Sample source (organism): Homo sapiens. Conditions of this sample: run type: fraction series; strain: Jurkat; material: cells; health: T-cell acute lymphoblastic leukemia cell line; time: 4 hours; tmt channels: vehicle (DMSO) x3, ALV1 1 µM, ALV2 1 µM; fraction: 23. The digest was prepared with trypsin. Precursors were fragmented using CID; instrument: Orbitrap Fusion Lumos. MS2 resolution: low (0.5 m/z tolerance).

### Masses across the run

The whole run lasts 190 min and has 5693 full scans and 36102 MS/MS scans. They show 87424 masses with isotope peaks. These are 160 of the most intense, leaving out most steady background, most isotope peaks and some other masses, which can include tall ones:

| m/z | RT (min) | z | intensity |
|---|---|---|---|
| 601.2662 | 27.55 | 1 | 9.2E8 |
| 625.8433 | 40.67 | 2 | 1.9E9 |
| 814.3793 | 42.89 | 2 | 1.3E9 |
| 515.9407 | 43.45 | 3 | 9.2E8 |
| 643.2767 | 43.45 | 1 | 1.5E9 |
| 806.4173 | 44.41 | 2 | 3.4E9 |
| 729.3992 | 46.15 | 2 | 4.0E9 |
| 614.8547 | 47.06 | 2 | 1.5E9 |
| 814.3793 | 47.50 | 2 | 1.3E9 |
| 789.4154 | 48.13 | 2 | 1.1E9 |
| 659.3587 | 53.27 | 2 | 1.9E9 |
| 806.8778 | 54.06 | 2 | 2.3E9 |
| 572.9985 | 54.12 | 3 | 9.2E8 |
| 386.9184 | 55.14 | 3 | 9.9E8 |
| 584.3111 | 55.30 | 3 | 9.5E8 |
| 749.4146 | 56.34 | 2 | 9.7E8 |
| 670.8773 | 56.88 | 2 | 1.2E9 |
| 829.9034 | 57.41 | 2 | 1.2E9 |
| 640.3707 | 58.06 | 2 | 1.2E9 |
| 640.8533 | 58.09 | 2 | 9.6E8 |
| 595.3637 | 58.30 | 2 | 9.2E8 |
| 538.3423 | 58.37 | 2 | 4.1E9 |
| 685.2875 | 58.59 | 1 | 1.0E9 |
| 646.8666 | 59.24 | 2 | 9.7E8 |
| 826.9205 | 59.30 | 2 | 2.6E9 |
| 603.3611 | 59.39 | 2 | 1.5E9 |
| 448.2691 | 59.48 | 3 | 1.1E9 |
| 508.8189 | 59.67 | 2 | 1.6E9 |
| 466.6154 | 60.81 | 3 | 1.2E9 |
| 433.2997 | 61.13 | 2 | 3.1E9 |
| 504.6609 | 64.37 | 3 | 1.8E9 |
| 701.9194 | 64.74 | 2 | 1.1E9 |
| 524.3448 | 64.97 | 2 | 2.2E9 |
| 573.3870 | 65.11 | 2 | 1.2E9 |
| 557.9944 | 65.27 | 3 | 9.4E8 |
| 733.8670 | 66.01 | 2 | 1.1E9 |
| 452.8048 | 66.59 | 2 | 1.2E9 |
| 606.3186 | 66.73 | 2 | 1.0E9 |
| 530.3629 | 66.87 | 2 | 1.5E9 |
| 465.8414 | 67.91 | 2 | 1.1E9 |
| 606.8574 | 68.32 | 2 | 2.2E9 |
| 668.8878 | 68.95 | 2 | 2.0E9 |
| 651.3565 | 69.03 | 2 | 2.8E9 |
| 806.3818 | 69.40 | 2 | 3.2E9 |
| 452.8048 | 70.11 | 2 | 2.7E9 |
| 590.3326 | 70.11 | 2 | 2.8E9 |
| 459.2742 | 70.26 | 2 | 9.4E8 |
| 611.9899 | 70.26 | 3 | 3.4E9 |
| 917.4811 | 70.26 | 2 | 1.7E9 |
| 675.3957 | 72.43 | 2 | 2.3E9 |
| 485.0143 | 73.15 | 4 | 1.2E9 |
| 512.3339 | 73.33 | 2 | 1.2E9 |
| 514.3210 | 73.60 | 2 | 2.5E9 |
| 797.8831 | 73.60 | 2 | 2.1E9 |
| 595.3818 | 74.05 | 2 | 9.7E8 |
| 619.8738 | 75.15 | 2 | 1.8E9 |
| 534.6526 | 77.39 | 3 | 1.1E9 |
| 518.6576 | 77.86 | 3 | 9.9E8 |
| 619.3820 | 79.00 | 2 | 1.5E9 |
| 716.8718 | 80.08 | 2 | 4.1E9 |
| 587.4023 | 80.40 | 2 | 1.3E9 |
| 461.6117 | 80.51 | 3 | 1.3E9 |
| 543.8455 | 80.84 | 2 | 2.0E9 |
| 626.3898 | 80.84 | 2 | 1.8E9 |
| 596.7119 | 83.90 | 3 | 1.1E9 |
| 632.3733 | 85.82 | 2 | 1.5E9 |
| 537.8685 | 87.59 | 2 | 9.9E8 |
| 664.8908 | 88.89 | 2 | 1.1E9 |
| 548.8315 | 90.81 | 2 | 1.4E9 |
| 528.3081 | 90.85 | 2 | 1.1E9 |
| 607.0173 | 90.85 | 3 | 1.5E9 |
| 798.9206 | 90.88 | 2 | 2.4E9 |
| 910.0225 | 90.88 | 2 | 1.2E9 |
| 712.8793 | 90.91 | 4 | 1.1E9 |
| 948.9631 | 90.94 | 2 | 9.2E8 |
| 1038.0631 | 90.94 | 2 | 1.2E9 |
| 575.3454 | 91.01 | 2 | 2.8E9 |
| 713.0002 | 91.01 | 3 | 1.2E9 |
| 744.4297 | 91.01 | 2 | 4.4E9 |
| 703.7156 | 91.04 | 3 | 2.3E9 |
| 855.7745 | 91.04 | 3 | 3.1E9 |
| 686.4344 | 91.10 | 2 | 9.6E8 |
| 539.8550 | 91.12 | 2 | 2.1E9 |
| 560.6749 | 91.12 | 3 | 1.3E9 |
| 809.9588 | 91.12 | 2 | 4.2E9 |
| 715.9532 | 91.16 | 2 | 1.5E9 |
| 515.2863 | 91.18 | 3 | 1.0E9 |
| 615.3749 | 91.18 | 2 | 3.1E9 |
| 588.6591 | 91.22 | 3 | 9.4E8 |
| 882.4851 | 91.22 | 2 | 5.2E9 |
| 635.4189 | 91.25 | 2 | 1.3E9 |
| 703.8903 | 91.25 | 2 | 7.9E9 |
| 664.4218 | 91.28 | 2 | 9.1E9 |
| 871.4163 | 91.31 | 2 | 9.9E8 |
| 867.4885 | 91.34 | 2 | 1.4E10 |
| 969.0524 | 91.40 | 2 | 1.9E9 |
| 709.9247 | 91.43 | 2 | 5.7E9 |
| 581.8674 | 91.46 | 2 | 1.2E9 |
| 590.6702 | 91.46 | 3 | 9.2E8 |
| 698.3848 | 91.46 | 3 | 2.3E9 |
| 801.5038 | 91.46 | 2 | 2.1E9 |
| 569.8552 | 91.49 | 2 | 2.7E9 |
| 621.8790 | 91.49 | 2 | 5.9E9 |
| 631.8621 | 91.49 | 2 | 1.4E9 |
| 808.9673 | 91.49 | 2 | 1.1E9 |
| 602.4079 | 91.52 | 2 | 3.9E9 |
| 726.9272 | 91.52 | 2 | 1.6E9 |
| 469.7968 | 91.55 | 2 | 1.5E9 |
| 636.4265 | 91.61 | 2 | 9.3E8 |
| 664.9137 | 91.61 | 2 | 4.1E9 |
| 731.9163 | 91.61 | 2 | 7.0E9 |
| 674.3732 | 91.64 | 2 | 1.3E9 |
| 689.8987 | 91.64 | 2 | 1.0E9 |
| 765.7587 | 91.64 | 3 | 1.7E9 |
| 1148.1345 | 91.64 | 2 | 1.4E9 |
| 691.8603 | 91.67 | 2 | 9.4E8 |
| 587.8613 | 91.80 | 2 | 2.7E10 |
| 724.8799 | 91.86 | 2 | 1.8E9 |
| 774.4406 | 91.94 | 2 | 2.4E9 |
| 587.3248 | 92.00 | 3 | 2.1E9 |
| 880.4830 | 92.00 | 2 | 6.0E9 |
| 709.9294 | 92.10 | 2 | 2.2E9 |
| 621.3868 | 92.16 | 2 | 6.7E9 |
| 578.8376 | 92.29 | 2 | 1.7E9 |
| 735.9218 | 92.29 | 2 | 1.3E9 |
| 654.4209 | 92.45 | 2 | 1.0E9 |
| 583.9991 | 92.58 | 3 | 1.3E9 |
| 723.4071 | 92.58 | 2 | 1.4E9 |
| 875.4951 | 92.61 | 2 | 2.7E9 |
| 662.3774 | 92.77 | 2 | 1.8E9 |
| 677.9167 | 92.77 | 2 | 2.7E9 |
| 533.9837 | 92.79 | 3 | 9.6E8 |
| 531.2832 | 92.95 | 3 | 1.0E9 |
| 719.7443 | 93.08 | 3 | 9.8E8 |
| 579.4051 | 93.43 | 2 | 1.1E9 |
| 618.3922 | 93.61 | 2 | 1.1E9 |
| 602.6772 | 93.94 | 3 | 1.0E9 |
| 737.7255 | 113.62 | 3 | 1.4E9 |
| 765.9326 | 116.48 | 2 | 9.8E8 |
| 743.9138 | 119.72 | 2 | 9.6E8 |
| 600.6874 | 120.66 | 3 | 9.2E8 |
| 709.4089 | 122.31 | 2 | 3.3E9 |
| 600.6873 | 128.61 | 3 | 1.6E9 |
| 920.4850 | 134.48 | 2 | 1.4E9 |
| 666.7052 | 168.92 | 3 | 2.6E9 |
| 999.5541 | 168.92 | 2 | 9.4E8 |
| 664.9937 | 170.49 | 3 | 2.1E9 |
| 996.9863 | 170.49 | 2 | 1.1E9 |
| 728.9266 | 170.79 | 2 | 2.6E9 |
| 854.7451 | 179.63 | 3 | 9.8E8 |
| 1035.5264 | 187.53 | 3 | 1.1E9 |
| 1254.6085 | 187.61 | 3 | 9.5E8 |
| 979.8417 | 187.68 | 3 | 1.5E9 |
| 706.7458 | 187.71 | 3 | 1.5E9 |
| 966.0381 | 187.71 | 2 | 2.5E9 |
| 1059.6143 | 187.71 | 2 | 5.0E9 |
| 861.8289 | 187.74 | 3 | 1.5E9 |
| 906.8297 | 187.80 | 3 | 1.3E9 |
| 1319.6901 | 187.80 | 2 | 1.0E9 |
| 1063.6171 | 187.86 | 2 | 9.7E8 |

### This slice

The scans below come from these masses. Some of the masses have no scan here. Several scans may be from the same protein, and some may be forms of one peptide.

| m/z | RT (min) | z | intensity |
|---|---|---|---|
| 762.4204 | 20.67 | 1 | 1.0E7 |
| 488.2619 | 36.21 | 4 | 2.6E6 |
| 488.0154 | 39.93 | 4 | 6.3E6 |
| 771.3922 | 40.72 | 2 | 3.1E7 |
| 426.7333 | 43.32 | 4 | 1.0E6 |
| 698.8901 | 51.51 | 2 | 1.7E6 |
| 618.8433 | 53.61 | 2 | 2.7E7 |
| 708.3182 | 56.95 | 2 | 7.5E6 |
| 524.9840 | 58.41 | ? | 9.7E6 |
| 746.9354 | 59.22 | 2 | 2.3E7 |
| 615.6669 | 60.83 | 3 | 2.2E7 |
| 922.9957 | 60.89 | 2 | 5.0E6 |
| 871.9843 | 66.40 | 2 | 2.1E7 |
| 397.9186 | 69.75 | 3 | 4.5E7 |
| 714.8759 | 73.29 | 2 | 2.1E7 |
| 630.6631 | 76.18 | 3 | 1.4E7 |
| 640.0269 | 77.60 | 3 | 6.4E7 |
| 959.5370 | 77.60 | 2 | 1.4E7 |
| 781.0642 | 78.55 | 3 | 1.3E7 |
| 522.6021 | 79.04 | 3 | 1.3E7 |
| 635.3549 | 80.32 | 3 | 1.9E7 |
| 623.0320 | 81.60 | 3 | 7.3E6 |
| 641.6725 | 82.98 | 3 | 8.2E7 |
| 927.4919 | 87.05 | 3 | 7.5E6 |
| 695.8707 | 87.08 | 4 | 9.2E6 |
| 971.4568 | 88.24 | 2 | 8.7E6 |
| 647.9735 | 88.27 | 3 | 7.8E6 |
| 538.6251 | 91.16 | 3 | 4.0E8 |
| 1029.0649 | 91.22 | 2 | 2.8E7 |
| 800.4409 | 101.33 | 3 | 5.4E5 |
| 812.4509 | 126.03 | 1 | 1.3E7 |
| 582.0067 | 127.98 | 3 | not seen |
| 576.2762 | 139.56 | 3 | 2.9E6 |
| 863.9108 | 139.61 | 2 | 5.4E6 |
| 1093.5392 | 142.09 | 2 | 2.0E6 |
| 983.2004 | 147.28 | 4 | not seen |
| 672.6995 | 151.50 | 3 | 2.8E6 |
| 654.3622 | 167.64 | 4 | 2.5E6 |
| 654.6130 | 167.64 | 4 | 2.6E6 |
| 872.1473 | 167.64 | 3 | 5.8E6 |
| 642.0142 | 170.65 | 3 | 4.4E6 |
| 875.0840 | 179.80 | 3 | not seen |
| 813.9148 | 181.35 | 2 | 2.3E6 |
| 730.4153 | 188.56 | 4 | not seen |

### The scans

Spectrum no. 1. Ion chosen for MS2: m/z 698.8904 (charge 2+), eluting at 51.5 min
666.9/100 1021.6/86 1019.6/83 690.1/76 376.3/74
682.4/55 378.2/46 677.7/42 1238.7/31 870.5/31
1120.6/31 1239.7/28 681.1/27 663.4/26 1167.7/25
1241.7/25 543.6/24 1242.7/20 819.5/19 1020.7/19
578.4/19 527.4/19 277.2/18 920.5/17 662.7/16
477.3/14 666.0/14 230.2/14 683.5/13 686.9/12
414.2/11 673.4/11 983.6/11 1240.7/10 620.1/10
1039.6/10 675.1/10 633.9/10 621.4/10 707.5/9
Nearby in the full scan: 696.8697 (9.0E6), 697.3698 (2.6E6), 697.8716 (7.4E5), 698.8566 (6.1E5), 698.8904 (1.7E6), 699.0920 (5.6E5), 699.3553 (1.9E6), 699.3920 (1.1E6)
Assignments:
376.3: y1
414.2: b2
527.4: b3
578.4: y3
690.1: parent-H2O^2+
707.5: y4
819.5: b5
870.5: y5
983.6: y6
1021.6: b7
Peptide call: [TMT6plex]-PSLYESDK[TMT6plex] 0.99

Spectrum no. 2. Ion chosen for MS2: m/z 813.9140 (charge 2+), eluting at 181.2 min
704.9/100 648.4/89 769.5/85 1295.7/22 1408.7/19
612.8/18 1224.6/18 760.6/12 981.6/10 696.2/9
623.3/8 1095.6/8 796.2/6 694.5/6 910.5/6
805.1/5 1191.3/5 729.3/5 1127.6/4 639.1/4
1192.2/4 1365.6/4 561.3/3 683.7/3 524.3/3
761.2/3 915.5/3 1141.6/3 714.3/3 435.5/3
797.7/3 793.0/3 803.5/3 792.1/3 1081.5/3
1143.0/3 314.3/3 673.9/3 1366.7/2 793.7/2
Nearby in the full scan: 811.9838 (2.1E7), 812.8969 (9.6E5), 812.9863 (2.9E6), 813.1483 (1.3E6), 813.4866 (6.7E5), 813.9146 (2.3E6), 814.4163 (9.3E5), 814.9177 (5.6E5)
Assignments:
314.3: y3-H2O
524.3: b2
623.3: b3
694.5: b4
805.1: parent-H2O^2+
910.5: b6
915.5: y9-H2O
981.6: b7
1095.6: b8
1224.6: b9
1295.7: b10
1408.7: b11
Peptide call: [TMT6plex]-FFVADTANEALEA 0.99

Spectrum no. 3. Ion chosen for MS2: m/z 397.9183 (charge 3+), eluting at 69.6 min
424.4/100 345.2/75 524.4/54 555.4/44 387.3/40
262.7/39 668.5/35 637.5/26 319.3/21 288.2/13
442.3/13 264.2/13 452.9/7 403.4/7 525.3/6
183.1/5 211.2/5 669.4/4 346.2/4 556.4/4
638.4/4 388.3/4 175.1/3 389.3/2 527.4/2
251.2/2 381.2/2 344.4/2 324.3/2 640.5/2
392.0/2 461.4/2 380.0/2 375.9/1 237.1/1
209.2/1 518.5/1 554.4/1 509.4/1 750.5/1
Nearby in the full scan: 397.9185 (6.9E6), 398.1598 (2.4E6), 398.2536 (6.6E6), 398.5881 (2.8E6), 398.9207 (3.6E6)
Assignments:
175.1: y1
262.7: y4^2+
288.2: y2
319.3: y5^2+
345.2: b1
387.3: y3
388.3: y3 isotope
403.4: b5^2+
424.4: y7^2+
442.3: b2
452.9: b6^2+
524.4: y4
525.3: y4 isotope
527.4: a3
555.4: b3
556.4: b3 isotope
637.5: y5
638.4: y5 isotope
668.5: b4
669.4: b4 isotope
750.5: y6
Peptide call: [TMT6plex]-DPILHVLR 0.99

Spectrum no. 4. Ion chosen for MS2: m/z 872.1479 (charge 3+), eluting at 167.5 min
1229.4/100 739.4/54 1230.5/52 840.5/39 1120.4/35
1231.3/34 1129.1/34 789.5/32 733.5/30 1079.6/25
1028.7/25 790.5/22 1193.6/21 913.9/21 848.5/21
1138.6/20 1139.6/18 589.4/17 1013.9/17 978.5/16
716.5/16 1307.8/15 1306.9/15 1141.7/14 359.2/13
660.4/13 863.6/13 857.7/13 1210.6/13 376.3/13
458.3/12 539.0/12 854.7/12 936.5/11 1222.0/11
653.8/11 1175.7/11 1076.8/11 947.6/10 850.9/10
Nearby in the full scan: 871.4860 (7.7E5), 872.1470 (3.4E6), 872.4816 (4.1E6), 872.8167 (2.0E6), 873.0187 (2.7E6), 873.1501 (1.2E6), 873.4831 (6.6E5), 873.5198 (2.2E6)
Assignments:
359.2: b1
376.3: y1
458.3: b2
539.0: y5^2+
589.4: b3
660.4: b4
716.5: y2-NH3
733.5: y2
739.4: y9^2+
789.5: b5
840.5: y11^2+
913.9: y12^2+
936.5: b6
947.6: y4
1013.9: y14^2+
1076.8: y5
1079.6: y15^2+
1120.4: b16^2+
1129.1: y16^2+
1138.6: b8
1139.6: b8 isotope
1306.9: y7
1307.8: y7 isotope
Peptide call: [TMT6plex]-EVMAEFSDAVTEETLK[TMT6plex]K[TMT6plex] 0.99

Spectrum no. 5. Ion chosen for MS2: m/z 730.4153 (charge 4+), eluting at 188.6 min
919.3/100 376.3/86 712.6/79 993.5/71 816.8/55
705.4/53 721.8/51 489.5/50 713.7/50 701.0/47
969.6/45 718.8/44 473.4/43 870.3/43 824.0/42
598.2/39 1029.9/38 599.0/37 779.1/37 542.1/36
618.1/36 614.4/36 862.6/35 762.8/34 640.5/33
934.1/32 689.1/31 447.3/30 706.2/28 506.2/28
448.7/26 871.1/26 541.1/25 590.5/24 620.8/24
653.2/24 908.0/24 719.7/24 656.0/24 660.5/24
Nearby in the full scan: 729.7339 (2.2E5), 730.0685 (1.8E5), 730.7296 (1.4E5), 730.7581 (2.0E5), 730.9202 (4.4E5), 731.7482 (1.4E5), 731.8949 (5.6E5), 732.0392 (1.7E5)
Assignments:
376.3: y1
489.5: y2
590.5: y3
640.5: b4
656.0: b10^2+
762.8: b12^2+
862.6: y14^2+
919.3: y15^2+
969.6: b7
1029.9: b17^2+
Peptide call: [TMT6plex]-IAIIVDDIIDDVDSFLAAAETLK[TMT6plex] 0.90

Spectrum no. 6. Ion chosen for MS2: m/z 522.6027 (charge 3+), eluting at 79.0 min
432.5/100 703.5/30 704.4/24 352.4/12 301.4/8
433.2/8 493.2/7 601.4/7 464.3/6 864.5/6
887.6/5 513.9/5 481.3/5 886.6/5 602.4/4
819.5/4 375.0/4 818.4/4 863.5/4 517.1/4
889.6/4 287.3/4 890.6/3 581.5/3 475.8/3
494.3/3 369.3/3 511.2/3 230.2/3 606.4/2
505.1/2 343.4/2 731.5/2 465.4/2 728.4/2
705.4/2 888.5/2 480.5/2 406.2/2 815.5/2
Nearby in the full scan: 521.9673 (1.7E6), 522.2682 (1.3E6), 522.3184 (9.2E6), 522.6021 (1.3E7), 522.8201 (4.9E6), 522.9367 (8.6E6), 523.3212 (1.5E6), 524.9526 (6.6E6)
Assignments:
301.4: b3^2+
352.4: y7^2+
406.2: y4
432.5: b5^2+
464.3: b2
465.4: b2 isotope
493.2: y5
494.3: y5 isotope
601.4: b3
606.4: y6
703.5: y7
818.4: y8
863.5: b5
Peptide call: [TMT6plex]-SFHFDPLSSGSR 0.99

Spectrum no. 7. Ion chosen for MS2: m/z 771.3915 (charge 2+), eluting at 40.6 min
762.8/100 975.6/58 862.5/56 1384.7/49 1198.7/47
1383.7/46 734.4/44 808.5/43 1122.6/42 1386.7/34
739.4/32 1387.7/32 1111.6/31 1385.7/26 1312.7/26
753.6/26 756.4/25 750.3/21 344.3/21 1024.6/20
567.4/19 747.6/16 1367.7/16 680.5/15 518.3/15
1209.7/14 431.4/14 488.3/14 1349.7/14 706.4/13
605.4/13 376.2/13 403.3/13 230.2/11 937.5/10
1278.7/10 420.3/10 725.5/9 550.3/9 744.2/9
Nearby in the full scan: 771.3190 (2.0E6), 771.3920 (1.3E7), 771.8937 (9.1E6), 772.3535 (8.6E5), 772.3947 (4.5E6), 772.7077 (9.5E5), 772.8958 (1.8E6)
Assignments:
344.3: b1
403.3: a2 or y4-NH3
420.3: y4
431.4: b2
518.3: b3
550.3: y5-NH3
567.4: y5
605.4: b4
680.5: y6
706.4: a5
734.4: b5
762.8: parent-H2O^2+
808.5: y7
862.5: b6
937.5: y8
975.6: b7
1024.6: y9
1111.6: y10
1122.6: b8
1198.7: y11
1209.7: b9
1278.7: b10-H2O
1349.7: b11-H2O
1367.7: b11
Peptide call: [TMT6plex]-NSSSEQLFSSAR 0.99

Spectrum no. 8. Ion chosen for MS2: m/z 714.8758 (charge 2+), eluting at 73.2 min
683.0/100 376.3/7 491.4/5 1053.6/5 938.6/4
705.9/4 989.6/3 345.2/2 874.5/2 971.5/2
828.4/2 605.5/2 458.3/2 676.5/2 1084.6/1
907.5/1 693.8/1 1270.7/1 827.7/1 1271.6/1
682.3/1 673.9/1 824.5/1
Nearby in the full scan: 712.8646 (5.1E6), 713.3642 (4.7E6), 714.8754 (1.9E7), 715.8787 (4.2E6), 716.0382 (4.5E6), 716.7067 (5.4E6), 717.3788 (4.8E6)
Assignments:
345.2: b1
376.3: y1
458.3: b2
491.4: y2
605.5: b3
676.5: b4
705.9: parent-H2O^2+
938.6: b6
971.5: y6
1053.6: b7
Peptide call: [TMT6plex]-DIFAM[Oxidation]DDK[TMT6plex] 0.95; alternatively [TMT6plex]-DLFDSMDK[TMT6plex] 0.05
More than one sequence is compatible with the scan.

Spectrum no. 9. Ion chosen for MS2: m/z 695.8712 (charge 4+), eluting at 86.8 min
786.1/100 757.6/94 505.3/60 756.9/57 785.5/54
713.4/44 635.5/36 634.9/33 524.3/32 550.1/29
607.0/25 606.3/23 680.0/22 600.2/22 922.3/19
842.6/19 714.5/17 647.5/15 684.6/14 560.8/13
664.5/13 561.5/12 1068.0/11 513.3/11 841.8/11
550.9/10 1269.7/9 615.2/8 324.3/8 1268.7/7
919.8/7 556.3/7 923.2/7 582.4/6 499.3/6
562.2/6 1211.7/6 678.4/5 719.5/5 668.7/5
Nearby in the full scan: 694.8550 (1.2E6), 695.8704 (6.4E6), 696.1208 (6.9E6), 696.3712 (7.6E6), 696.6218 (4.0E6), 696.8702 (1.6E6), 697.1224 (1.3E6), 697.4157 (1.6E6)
Assignments:
324.3: y4^2+
505.3: y12^3+
513.3: b3
524.3: y13^3+
582.4: b4-H2O
600.2: b4 or y9^2+
606.3: b9^2+
615.2: y15^3+
634.9: b10^2+
647.5: y4
680.0: y10^2+
713.4: b5
714.5: b5 isotope
756.9: y12^2+ or y19^3+
785.5: y13^2+
841.8: b14^2+ or y14^2+
919.8: b15^2+
922.3: y15^2+
1068.0: b18^2+
1211.7: b9
1268.7: b10
Peptide call: [TMT6plex]-DPASLPQC[Carbamidomethyl]LGPGC[Carbamidomethyl]VRPAQPSSK[TMT6plex] 0.99

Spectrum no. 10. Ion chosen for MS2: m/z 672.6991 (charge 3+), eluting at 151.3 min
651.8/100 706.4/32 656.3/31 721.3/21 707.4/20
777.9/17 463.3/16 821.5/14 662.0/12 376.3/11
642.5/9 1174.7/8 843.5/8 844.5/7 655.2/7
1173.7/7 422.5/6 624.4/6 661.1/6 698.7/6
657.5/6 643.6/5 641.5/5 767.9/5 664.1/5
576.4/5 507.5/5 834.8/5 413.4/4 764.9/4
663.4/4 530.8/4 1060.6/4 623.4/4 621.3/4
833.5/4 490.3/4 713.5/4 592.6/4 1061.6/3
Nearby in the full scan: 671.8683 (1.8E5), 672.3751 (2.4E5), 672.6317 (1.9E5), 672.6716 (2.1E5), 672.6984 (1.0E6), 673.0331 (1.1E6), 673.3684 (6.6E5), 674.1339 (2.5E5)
Assignments:
376.3: y10^3+
507.5: y9^2+
530.8: b8^2+
592.6: y11^2+
621.3: b3
656.3: b10^2+
698.7: y13^2+
706.4: y6
833.5: b5
834.8: b13^2+
843.5: y7
1060.6: b8
1173.7: b9
Peptide call: [TMT6plex]-EM[Oxidation]DLVGLGLHPLFSSR 0.99

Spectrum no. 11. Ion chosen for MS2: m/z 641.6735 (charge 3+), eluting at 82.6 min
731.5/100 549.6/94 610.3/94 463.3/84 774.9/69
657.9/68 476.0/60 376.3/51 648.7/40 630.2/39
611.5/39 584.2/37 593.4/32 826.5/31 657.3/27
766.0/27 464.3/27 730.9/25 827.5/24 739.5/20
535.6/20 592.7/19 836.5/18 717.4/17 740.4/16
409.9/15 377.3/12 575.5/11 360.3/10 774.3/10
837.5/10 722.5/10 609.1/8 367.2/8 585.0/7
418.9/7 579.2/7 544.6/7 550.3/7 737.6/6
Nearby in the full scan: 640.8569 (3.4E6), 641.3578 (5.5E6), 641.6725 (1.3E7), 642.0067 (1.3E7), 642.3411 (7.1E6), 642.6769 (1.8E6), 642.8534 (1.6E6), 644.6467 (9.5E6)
Assignments:
367.2: b1
376.3: y1
377.3: y1 isotope
409.9: b6-H2O^2+
418.9: b6^2+
463.3: y2
476.0: b7^2+
544.6: y7^2+
549.6: b8^2+
592.7: b9^2+
610.3: y3
611.5: y3 isotope
657.3: b10^2+
730.9: b11^2+ or y11^2+
739.5: y4
774.3: b12^2+
826.5: y5
836.5: b6
837.5: b6 isotope
Peptide call: [TMT6plex]-HPDASVNFSEFSK[TMT6plex] 0.99

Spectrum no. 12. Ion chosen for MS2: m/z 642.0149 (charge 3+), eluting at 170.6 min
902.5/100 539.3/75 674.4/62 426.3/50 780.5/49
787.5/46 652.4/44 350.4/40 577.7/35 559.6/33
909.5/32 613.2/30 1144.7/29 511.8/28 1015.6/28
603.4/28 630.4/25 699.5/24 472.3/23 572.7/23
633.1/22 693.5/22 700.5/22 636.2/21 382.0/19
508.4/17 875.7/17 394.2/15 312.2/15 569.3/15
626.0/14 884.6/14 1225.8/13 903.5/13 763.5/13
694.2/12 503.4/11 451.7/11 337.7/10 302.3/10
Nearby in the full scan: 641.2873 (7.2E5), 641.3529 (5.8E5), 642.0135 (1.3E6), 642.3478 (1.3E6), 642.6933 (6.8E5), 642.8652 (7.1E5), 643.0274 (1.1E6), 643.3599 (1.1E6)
Assignments:
302.3: b3^2+
312.2: y2
337.7: b4^2+
394.2: b5^2+
426.3: y3
451.7: b6^2+
472.3: b2
508.4: b7^2+
511.8: y8^2+
539.3: y4
569.3: y9^2+
572.7: b8^2+
603.4: b3
626.0: y10^2+
636.2: parent-H2O^3+
652.4: y5
674.4: b4
693.5: b10^2+
763.5: y6-NH3
780.5: y6
787.5: b5
875.7: b13^2+
884.6: b6-H2O
902.5: b6
903.5: b6 isotope
909.5: y7
1015.6: b7
1144.7: b8
Peptide call: [TMT6plex]-NQMALDLEQLLNHR 0.99

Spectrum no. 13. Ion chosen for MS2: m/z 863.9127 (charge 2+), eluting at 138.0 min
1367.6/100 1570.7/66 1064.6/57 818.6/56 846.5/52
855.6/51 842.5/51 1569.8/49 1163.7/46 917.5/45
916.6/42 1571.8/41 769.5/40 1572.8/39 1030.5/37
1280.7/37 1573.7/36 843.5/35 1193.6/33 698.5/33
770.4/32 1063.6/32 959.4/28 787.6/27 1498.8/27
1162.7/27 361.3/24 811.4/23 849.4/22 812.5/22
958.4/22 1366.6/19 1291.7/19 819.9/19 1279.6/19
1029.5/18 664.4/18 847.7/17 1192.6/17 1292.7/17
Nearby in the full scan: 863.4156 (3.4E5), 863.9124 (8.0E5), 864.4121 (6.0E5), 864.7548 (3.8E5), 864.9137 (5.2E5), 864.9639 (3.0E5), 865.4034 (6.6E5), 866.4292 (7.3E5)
Assignments:
361.3: b1
664.4: y5
698.5: b4
769.5: b5
811.4: y6
916.6: b6
958.4: y7
1029.5: y8
1063.6: b7
1162.7: b8
1192.6: y9
1279.6: y10
1291.7: b9
1292.7: b9 isotope
1366.6: y11
Peptide call: [TMT6plex]-MSSYAFFVQ[Deamidated]TC[Carbamidomethyl]R 0.95

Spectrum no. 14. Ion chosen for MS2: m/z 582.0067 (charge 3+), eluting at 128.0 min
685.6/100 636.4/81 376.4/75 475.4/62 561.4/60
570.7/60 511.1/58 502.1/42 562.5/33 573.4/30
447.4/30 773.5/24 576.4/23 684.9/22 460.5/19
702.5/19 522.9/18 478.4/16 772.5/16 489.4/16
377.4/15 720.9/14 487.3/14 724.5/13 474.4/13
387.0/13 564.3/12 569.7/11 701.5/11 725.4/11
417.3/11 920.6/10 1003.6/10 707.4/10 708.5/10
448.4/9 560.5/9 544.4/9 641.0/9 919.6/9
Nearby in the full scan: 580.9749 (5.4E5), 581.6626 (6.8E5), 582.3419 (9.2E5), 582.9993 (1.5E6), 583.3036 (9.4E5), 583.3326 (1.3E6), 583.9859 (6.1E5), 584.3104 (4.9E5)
Assignments:
376.4: y1
377.4: y1 isotope
387.0: b6^2+
447.4: y2
448.4: y2 isotope
460.5: b7^2+
502.1: b8-H2O^2+
511.1: b8^2+
544.4: y3-NH3
561.4: y3
684.9: b11^2+
701.5: b5 or y11^2+
707.4: y4-NH3
724.5: y4
772.5: b6
919.6: b7
Peptide call: [TMT6plex]-LASSIAFTYNAK[TMT6plex] 0.99

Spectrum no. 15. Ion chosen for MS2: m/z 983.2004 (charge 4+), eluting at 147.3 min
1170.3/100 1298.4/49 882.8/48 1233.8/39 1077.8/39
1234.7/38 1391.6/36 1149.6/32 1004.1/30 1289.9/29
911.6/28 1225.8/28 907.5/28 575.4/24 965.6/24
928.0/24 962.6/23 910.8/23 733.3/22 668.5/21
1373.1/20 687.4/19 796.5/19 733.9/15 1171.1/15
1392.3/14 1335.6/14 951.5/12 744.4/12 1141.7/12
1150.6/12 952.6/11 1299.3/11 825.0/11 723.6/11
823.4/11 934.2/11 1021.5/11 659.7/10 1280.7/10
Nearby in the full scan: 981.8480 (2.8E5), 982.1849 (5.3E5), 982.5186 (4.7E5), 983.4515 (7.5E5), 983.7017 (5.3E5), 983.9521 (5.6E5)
Assignments:
668.5: b9^2+
687.4: b4
744.4: b5
823.4: y19^3+
882.8: y13^2+
907.5: b6
910.8: y14^2+
928.0: y21^3+
962.6: b14^2+
1004.1: y15^2+
1021.5: b7
1077.8: y16^2+
1141.7: y17^2+
1149.6: b8
1150.6: b8 isotope
1170.3: y18^2+
1298.4: y20^2+
1335.6: b9
1391.6: y21^2+
Peptide call: [TMT6plex]-NQSQGYNQWQQGQFWGQK[Acetyl]PWSQHYHQGYY 0.80

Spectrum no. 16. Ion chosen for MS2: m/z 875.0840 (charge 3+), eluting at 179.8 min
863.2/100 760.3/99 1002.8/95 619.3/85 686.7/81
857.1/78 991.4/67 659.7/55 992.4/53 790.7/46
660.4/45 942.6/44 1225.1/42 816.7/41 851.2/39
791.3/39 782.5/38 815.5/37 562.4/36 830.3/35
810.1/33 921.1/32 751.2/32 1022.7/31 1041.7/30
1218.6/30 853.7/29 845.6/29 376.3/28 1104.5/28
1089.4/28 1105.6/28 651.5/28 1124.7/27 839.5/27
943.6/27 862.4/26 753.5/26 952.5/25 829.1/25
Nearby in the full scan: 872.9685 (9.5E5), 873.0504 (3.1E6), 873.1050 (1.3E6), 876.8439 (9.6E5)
Assignments:
619.3: y5
686.7: b10-H2O^2+
751.2: b11-H2O^2+
760.3: b11^2+
816.7: b12^2+
862.4: y7
942.6: b6
943.6: b6 isotope
991.4: y8
992.4: y8 isotope
1002.8: b15^2+
1089.4: b7
1104.5: y9
1124.7: b17^2+
Peptide call: [TMT6plex]-ELDEIIM[Oxidation]QTAEIENEDEAER with an M+1 precursor 0.85

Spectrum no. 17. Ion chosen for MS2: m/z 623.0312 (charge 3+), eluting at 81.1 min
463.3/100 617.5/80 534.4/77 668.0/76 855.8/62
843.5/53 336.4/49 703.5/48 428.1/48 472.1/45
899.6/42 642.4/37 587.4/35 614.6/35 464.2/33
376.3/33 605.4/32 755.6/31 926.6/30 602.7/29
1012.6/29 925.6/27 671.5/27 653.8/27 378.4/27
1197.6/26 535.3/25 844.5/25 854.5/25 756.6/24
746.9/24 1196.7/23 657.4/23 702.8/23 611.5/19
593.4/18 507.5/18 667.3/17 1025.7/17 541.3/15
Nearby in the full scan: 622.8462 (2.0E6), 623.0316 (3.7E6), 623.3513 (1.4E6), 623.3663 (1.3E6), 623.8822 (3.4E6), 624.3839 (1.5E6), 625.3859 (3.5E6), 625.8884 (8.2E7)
Assignments:
336.4: y4^2+
376.3: y1
378.4: b5^2+
463.3: y2 or b7^2+
472.1: y7^2+
507.5: y8^2+
534.4: y3
535.3: y3 isotope
541.3: b9^2+
642.4: b4
667.3: b11^2+
671.5: y4
746.9: b13^2+
755.6: b5
843.5: y6
844.5: y6 isotope
854.5: b6
925.6: b7
1196.7: b10
Peptide call: [TMT6plex]-NVQALVAVGDHASK[TMT6plex] 0.99

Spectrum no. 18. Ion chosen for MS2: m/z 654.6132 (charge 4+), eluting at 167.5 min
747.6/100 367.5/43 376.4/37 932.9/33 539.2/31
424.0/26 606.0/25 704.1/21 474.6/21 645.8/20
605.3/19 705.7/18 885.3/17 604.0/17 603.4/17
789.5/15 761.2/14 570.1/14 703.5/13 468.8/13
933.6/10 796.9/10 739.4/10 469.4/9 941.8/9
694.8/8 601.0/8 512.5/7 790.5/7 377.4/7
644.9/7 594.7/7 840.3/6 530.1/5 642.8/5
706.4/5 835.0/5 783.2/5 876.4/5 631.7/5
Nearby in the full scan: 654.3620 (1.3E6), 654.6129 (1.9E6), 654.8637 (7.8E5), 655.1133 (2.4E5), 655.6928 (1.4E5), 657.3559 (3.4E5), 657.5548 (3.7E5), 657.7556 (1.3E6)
Assignments:
367.5: y2^2+
376.4: y1
377.4: y1 isotope
424.0: y3^2+
474.6: y4^2+
539.2: y5^2+
570.1: b8^2+
603.4: y6^2+ or y12-H2O^3+
605.3: b9^2+
703.5: y8^2+
705.7: b11^2+
739.4: y9^2+
789.5: b5
790.5: b5 isotope
796.9: y10^2+
840.3: y11^2+
885.3: b14^2+
941.8: b15^2+
Peptide call: [TMT6plex]-EVMAEFSDAVTEETLK[TMT6plex]K[TMT6plex] with an M+1 precursor 0.99

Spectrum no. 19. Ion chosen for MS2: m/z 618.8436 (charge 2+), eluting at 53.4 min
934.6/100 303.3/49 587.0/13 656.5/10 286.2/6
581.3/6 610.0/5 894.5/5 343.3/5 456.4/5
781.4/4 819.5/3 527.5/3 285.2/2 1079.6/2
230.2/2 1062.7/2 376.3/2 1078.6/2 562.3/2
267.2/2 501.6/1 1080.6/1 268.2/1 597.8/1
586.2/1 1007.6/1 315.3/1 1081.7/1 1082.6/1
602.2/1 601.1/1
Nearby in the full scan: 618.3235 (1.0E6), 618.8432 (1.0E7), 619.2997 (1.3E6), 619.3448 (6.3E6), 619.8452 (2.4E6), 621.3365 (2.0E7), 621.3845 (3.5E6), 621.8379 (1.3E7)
Assignments:
285.2: y2-H2O
286.2: y2-NH3
303.3: y2
315.3: a1
343.3: b1
456.4: b2
527.5: b3
581.3: y4
610.0: parent-H2O^2+
656.5: b4
781.4: y6
819.5: b5
894.5: y7
934.6: b6
1062.7: b7
Peptide call: [TMT6plex]-LIAEYDQR 0.99

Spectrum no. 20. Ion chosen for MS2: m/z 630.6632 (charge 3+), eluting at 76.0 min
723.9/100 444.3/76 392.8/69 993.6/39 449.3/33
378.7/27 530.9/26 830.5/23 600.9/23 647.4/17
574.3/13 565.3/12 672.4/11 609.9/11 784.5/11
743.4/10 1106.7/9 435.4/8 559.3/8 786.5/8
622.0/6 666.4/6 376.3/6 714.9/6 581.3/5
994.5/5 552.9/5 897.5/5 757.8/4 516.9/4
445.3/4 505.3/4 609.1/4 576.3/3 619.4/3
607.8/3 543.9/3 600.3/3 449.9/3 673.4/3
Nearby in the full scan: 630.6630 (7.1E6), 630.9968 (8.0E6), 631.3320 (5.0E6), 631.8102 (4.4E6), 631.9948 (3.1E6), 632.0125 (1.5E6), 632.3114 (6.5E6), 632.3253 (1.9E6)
Assignments:
392.8: b5^2+
444.3: y4
445.3: y4 isotope
449.3: b6^2+
530.9: b7^2+
559.3: y5
565.3: b8-H2O^2+
574.3: b8^2+
576.3: b3
600.9: b9-H2O^2+
609.9: b9^2+
647.4: b4
666.4: b10^2+
672.4: y6
673.4: y6 isotope
714.9: b11-H2O^2+
723.9: b11^2+
743.4: y7
784.5: b5
830.5: y8
897.5: b6
993.6: y9
994.5: y9 isotope
1106.7: y10
Peptide call: [TMT6plex]-VSC[Carbamidomethyl]AHIYSALDPTAR 0.99

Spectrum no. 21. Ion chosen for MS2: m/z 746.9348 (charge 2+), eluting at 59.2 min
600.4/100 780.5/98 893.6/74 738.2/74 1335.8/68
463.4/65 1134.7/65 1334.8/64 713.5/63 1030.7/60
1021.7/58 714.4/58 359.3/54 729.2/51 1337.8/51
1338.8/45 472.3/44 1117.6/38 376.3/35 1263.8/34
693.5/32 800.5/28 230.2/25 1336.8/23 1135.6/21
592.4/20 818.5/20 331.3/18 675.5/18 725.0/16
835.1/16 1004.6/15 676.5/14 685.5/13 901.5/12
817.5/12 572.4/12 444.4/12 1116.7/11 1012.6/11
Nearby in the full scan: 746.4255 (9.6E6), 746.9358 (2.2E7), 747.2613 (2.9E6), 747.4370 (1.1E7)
Assignments:
331.3: a1
359.3: b1
376.3: y1
444.4: a2
463.4: y2
472.3: b2
572.4: a3
592.4: y3
600.4: b3
675.5: y4-H2O
685.5: a4
693.5: y4
713.5: b4
738.2: parent-H2O^2+
780.5: y5
800.5: b5
893.6: y6
901.5: b6
1004.6: y7-NH3
1012.6: b7-H2O
1021.7: y7
1030.7: b7
1116.7: y8-H2O
1117.6: b8
1134.7: y8
1135.6: y8 isotope
Peptide call: [TMT6plex]-ELQLSTESK[TMT6plex] 0.99

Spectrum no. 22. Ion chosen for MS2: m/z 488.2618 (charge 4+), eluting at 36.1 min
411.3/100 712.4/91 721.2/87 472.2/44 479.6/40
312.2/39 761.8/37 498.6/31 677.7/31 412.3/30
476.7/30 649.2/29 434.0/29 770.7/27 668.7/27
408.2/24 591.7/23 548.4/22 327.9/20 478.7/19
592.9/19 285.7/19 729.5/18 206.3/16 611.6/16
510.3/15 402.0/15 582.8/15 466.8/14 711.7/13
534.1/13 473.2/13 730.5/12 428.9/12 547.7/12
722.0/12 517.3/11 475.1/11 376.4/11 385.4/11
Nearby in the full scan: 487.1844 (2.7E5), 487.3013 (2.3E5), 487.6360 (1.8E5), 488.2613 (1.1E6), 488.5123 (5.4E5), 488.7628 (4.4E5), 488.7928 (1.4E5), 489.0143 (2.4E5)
Assignments:
206.3: y3^2+
312.2: y2
327.9: y6^2+
385.4: y7^2+
408.2: y11^3+
411.3: y3
412.3: y3 isotope
428.9: y8^2+
434.0: b6^2+
478.7: y9^2+ or y13^3+
498.6: b7^2+
510.3: y4
517.3: b3
547.7: b8^2+
591.7: b9^2+
611.6: y11^2+
649.2: b10^2+
677.7: b11^2+
721.2: b12^2+
729.5: b5
770.7: b13^2+
Peptide call: [TMT6plex]-TGEVLHEVSN[Deamidated]GSVVHR 0.90

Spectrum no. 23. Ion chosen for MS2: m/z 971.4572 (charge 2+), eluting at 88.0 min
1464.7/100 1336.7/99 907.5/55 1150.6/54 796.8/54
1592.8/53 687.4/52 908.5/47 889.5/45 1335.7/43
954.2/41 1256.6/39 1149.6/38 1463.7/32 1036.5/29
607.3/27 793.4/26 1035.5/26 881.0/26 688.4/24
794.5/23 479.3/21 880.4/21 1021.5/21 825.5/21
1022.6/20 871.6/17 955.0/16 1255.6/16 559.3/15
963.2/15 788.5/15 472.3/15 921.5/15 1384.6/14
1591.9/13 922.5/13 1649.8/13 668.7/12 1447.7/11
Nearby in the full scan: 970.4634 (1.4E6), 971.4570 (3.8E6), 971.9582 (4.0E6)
Assignments:
472.3: b2
479.3: y4
559.3: b3
607.3: y5
687.4: b4
688.4: b4 isotope
793.4: y6
889.5: b6-H2O
907.5: b6
921.5: y7
1021.5: b7
1035.5: y8
1149.6: b8
1255.6: y10
1335.7: b9
1463.7: b10
1591.9: b11
Peptide call: [TMT6plex]-NQSQGYNQWQQGQF 0.99

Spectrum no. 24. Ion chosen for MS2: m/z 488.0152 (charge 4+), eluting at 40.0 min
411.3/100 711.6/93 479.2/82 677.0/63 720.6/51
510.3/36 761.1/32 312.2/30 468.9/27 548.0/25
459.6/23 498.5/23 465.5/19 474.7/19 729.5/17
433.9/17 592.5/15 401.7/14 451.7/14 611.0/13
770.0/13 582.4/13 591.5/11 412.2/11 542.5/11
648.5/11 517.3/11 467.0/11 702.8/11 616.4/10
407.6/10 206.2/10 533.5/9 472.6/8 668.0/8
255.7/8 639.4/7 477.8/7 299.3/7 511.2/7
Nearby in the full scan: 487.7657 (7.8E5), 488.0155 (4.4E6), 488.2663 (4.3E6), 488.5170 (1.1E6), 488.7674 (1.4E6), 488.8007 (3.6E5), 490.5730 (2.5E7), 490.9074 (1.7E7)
Against scan 22, the neutral mass is about 0.99 Da lighter. Shared peaks include scan 22's b6^2+, b7^2+, b8^2+, b9^2+, y2, y3, y3^2+ and y4.
Assignments:
206.2: y3^2+
255.7: y4^2+
299.3: y5^2+
312.2: y2
411.3: y3
412.2: y3 isotope
433.9: b6^2+
477.8: y9^2+
498.5: b7^2+
510.3: y4
511.2: y4 isotope
517.3: b3
542.5: y10^2+
548.0: b8^2+
582.4: b9-H2O^2+
591.5: b9^2+
592.5: b15^3+
611.0: y11^2+
616.4: b4
639.4: b10-H2O^2+
648.5: b10^2+
677.0: b11^2+
711.6: b12-H2O^2+ or b5-H2O
720.6: b12^2+
729.5: b5
761.1: b13-H2O^2+
770.0: b13^2+
Peptide call: [TMT6plex]-TGEVLHEVSNGSVVHR 0.99

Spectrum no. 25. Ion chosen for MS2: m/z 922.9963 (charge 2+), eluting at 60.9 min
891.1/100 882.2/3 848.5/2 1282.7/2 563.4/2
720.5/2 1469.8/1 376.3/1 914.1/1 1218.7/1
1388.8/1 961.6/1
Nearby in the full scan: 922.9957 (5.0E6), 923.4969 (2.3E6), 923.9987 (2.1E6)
Assignments:
376.3: y1
563.4: b3
720.5: y4
848.5: y5
961.6: y6
1282.7: y9
1469.8: b11
Peptide call: [TMT6plex]-YGISSM[Oxidation]IQSQEK[TMT6plex] 0.90

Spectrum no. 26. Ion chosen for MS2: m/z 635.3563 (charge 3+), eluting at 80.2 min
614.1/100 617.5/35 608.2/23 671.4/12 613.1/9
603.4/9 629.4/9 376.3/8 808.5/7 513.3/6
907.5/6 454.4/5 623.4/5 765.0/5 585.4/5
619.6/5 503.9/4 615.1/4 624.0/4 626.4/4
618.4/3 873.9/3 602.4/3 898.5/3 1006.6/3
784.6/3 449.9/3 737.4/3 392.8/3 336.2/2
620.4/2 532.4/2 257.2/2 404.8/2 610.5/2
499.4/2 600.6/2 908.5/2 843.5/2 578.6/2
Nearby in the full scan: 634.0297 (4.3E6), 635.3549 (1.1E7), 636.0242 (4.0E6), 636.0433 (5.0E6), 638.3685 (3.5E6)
Assignments:
257.2: y2^2+
336.2: y4^2+
376.3: y1
392.8: y5^2+
449.9: y6^2+
454.4: b6^2+
499.4: y7^2+
513.3: y2
608.2: b9-H2O^2+
617.5: b9^2+
629.4: parent-H2O^3+
671.4: y4
737.4: b4
784.6: y5
808.5: b5
898.5: y6
907.5: b6
908.5: b6 isotope
1006.6: b7
Peptide call: [TMT6plex]-M[Oxidation]C[Carbamidomethyl]SLAVVNLGTHK[TMT6plex] 0.99

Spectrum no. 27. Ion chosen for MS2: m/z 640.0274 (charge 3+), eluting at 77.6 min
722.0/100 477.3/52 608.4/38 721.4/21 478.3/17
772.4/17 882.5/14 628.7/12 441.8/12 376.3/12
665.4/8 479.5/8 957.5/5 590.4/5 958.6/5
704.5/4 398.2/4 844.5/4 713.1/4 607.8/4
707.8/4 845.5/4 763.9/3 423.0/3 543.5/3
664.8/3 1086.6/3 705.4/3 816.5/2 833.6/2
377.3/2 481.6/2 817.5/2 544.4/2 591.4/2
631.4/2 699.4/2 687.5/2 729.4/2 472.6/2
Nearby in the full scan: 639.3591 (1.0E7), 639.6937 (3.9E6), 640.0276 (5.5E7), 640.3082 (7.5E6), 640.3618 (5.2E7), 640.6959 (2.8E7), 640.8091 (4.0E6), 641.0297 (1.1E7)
Assignments:
376.3: y1
377.3: y1 isotope
423.0: b6^2+
477.3: y2
478.3: y2 isotope
543.5: b8^2+
544.4: b3
590.4: y3
591.4: y3 isotope
607.8: b9^2+
704.5: y4
721.4: b11^2+
729.4: b5
833.6: y5
844.5: b6
957.5: b7
Peptide call: [TMT6plex]-NVTANDLQENITK[TMT6plex] 0.99

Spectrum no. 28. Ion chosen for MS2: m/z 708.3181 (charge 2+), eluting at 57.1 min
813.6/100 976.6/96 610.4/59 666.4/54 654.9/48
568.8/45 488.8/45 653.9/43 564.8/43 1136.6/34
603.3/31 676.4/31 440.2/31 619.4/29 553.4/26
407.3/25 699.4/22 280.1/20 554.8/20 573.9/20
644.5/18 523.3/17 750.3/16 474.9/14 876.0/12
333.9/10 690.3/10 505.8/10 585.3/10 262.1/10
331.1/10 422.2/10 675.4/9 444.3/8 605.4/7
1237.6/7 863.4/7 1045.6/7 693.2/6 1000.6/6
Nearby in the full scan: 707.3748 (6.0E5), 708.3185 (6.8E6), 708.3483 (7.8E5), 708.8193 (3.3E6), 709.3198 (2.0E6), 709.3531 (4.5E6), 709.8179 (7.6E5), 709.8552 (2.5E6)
Assignments:
262.1: y2-H2O
280.1: y2
333.9: b4^2+
407.3: b5^2+
422.2: y3-H2O
440.2: y3
488.8: b6^2+
553.4: b3
568.8: b7^2+
585.3: y4-H2O
603.3: y4
619.4: b8^2+
666.4: b4
699.4: parent-H2O^2+
750.3: y5
813.6: b5
863.4: y6
976.6: b6
1000.6: y7
1136.6: b7
1237.6: b8
Peptide call: [TMT6plex]-EGHLFYC[Carbamidomethyl]TC[Carbamidomethyl] 0.99

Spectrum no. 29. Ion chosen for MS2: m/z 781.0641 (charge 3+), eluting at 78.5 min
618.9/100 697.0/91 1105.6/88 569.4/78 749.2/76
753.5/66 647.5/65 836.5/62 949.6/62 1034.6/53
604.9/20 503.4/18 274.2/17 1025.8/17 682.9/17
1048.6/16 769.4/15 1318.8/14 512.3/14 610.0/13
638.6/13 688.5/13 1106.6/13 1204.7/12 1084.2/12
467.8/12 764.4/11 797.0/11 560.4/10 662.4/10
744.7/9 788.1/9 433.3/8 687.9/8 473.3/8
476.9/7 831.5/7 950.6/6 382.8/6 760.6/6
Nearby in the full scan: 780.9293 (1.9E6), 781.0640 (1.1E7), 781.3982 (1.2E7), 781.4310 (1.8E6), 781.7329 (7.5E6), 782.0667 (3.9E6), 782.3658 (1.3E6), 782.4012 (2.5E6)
Assignments:
274.2: y2
382.8: b5^2+
433.3: b6^2+
473.3: b2
476.9: b7^2+
512.3: b3-H2O or b8^2+
569.4: b9^2+
604.9: y17^3+
610.0: b10-H2O^2+
618.9: b10^2+
638.6: b11-H2O^2+
647.5: b11^2+
662.4: y5
687.9: b12-H2O^2+
697.0: b12^2+
744.7: b13-H2O^2+
753.5: b13^2+
764.4: b5
788.1: b14-H2O^2+
797.0: b14^2+
831.5: b15-H2O^2+
836.5: y7
949.6: y8
950.6: y8 isotope
1025.8: b18-H2O^2+
1034.6: b18^2+
1048.6: y9
1084.2: b19^2+
1105.6: y10
1106.6: y10 isotope
1204.7: y11
1318.8: y12
Peptide call: [TMT6plex]-NEGPHTSANVGVLSSC[Carbamidomethyl]LDVR 0.99

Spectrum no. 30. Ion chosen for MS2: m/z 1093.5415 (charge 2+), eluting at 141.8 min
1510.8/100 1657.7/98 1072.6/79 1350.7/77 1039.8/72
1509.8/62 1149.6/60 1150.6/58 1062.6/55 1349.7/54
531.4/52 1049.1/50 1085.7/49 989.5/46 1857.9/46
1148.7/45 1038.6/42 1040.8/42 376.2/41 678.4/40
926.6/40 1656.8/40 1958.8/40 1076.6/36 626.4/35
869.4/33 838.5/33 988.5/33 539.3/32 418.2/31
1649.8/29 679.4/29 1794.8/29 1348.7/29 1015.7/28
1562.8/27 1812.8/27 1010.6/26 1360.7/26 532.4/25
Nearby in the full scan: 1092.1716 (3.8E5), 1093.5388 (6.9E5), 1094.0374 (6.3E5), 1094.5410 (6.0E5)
Assignments:
376.2: y1
418.2: b2
531.4: b3
539.3: y2
626.4: y3
678.4: b4
838.5: b5
988.5: y6
1010.6: a7
1038.6: b7
1148.7: y7
1348.7: y9
Peptide call: [TMT6plex]-TSLFC[Carbamidomethyl]SLC[Carbamidomethyl]C[Carbamidomethyl]TTSYK[TMT6plex] 0.99

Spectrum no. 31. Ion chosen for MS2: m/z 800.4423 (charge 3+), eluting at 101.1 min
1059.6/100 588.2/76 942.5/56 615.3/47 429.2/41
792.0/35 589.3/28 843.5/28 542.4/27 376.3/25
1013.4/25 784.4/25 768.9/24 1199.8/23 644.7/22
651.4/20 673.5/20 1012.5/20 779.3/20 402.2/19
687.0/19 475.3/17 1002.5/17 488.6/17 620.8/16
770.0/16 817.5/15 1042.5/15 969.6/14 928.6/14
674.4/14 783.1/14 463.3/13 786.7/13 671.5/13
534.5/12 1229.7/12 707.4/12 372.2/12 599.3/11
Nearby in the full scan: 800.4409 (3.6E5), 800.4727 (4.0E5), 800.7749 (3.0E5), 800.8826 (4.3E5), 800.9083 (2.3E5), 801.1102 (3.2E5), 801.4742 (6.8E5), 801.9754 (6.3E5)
Assignments:
376.3: y1
463.3: y2
534.5: y3
615.3: b3
671.5: y4
779.3: b12^2+
843.5: y6
942.5: y7
1012.5: b17^2+ or y17-H2O^2+
Peptide call: [TMT6plex]-QQQ[Deamidated]FNVQALVAVGDHASK[TMT6plex] 0.40; alternatively [TMT6plex]-QQ[Deamidated]QFNVQALVAVGDHASK[TMT6plex] 0.35; alternatively [TMT6plex]-Q[Deamidated]QQFNVQALVAVGDHASK[TMT6plex] 0.15; alternatively [TMT6plex]-QQQFN[Deamidated]VQALVAVGDHASK[TMT6plex] 0.05
The peaks do not settle the modification site.

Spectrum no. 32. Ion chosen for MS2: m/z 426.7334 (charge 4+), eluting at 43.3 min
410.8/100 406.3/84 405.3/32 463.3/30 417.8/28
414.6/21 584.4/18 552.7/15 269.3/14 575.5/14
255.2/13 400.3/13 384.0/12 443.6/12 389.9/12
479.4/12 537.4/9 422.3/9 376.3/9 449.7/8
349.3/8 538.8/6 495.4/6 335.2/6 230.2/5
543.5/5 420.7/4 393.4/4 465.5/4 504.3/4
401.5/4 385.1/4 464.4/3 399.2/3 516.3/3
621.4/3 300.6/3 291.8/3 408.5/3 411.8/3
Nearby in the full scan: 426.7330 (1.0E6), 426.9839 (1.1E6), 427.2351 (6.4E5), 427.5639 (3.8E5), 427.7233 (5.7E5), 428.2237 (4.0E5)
Assignments:
269.3: b3^2+
376.3: y1
400.3: b2
463.3: y2
464.4: y2 isotope
479.4: b6^2+
537.4: b3
575.5: y7-H2O^2+
584.4: y7^2+
621.4: b8^2+
Peptide call: [TMT6plex]-IGHC[Carbamidomethyl]M[Oxidation]LFHSK[TMT6plex] 0.99

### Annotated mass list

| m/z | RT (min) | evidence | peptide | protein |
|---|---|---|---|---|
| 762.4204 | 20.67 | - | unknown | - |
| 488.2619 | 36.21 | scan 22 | [TMT6plex]-TGEVLHEVSN[Deamidated]GSVVHR | ZMYM3 |
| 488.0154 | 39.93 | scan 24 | [TMT6plex]-TGEVLHEVSNGSVVHR | ZMYM3 |
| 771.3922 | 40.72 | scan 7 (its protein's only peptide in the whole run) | [TMT6plex]-NSSSEQLFSSAR | CDCA7L (rests on one peptide) |
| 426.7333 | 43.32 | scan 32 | [TMT6plex]-IGHC[Carbamidomethyl]M[Oxidation]LFHSK[TMT6plex] | MKLN1 |
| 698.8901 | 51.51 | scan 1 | [TMT6plex]-PSLYESDK[TMT6plex] | ALS2 |
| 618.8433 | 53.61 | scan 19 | [TMT6plex]-LIAEYDQR | ELL |
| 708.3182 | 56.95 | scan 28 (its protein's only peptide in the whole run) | [TMT6plex]-EGHLFYC[Carbamidomethyl]TC[Carbamidomethyl] | ALG13 (rests on one peptide) |
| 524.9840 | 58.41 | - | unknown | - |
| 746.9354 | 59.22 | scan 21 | [TMT6plex]-ELQLSTESK[TMT6plex] | PIBF1 |
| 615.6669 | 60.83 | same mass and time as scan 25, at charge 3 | [TMT6plex]-YGISSM[Oxidation]IQSQEK[TMT6plex] | DARS1 |
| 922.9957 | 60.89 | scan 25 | [TMT6plex]-YGISSM[Oxidation]IQSQEK[TMT6plex] | DARS1 |
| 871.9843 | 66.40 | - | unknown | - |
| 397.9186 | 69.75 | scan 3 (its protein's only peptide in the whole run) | [TMT6plex]-DPILHVLR | METTL26 (rests on one peptide) |
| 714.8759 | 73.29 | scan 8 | [TMT6plex]-DIFAM[Oxidation]DDK[TMT6plex] | SUCLG2 |
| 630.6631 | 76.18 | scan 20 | [TMT6plex]-VSC[Carbamidomethyl]AHIYSALDPTAR | DDX54 |
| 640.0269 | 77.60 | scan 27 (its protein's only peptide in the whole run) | [TMT6plex]-NVTANDLQENITK[TMT6plex] | ARHGAP19 (rests on one peptide) |
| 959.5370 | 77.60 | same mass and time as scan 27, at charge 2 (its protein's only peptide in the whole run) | [TMT6plex]-NVTANDLQENITK[TMT6plex] | ARHGAP19 (rests on one peptide) |
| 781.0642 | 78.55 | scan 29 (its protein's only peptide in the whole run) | [TMT6plex]-NEGPHTSANVGVLSSC[Carbamidomethyl]LDVR | HCFC2 (rests on one peptide) |
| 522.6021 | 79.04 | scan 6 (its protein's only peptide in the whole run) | [TMT6plex]-SFHFDPLSSGSR | ZDHHC5 (rests on one peptide) |
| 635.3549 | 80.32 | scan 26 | [TMT6plex]-M[Oxidation]C[Carbamidomethyl]SLAVVNLGTHK[TMT6plex] | GEMIN4 |
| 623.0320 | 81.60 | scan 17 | [TMT6plex]-NVQALVAVGDHASK[TMT6plex] | DARS1 |
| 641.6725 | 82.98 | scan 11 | [TMT6plex]-HPDASVNFSEFSK[TMT6plex] | HMGB1 |
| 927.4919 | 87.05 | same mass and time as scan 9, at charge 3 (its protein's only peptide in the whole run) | [TMT6plex]-DPASLPQC[Carbamidomethyl]LGPGC[Carbamidomethyl]VRPAQPSSK[TMT6plex] | CXXC1 (rests on one peptide) |
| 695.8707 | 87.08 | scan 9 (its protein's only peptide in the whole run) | [TMT6plex]-DPASLPQC[Carbamidomethyl]LGPGC[Carbamidomethyl]VRPAQPSSK[TMT6plex] | CXXC1 (rests on one peptide) |
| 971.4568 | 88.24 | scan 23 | [TMT6plex]-NQSQGYNQWQQGQF | HNRNPU |
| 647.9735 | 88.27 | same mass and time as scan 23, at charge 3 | [TMT6plex]-NQSQGYNQWQQGQF | HNRNPU |
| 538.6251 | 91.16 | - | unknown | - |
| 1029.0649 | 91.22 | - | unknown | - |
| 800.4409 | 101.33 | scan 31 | [TMT6plex]-QQQ[Deamidated]FNVQALVAVGDHASK[TMT6plex] (site uncertain) | DARS1 |
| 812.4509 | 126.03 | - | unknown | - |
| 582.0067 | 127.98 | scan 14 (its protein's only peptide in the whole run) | [TMT6plex]-LASSIAFTYNAK[TMT6plex] | NBEA (rests on one peptide) |
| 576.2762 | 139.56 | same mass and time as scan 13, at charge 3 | [TMT6plex]-MSSYAFFVQ[Deamidated]TC[Carbamidomethyl]R | HMGB1 (or a close relative) |
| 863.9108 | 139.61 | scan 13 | [TMT6plex]-MSSYAFFVQ[Deamidated]TC[Carbamidomethyl]R | HMGB1 (or a close relative) |
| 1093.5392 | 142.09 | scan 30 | [TMT6plex]-TSLFC[Carbamidomethyl]SLC[Carbamidomethyl]C[Carbamidomethyl]TTSYK[TMT6plex] | ZMYM3 |
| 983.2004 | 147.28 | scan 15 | [TMT6plex]-NQSQGYNQWQQGQFWGQK[Acetyl]PWSQHYHQGYY (uncertain) | HNRNPU, if the peptide is right |
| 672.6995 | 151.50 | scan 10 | [TMT6plex]-EM[Oxidation]DLVGLGLHPLFSSR | DDX54 |
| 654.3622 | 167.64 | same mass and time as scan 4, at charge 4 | [TMT6plex]-EVMAEFSDAVTEETLK[TMT6plex]K[TMT6plex] | OGFOD1 |
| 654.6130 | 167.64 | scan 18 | [TMT6plex]-EVMAEFSDAVTEETLK[TMT6plex]K[TMT6plex] with an M+1 precursor | OGFOD1 |
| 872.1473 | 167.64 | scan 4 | [TMT6plex]-EVMAEFSDAVTEETLK[TMT6plex]K[TMT6plex] | OGFOD1 |
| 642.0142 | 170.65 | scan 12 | [TMT6plex]-NQMALDLEQLLNHR | PIBF1 |
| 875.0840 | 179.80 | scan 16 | [TMT6plex]-ELDEIIM[Oxidation]QTAEIENEDEAER with an M+1 precursor | PIBF1 |
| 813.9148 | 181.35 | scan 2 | [TMT6plex]-FFVADTANEALEA | SUCLG2 |
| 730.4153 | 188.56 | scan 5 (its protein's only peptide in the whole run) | [TMT6plex]-IAIIVDDIIDDVDSFLAAAETLK[TMT6plex] | PRPSAP2 (rests on one peptide) |

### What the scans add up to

- Scans 2 and 8: 2 peptides of Succinate--CoA ligase [GDP-forming] subunit beta, mitochondrial (SUCLG2, Q96I99). These scans cover residues 59-71 and 272-279 of its 432 residues.
- Scans 10 and 20: 2 peptides of ATP-dependent RNA helicase DDX54 (DDX54, Q8TDD1). These scans cover residues 363-377 and 536-551 of its 881 residues.
- Scans 11 and 13: 2 peptides of High mobility group protein B1 (HMGB1, P09429). These scans cover residues 13-24 and 31-43 of its 215 residues. 1 of the peptides could also come from a close relative.
- Scans 12, 16 and 21: 3 peptides of Progesterone-induced-blocking factor 1 (PIBF1, Q8WXW3). These scans cover residues 444-452, 536-555 and 669-682 of its 757 residues.
- Scans 17, 25 and 31: 3 peptides of Aspartate--tRNA ligase, cytoplasmic (DARS1, P14868). These scans cover residues 29-40 and 82-99 of its 501 residues.
- Scans 22, 24 and 30: 2 peptides of Zinc finger MYM-type protein 3 (ZMYM3, Q14202). These scans cover residues 415-430 and 520-533 of its 1370 residues.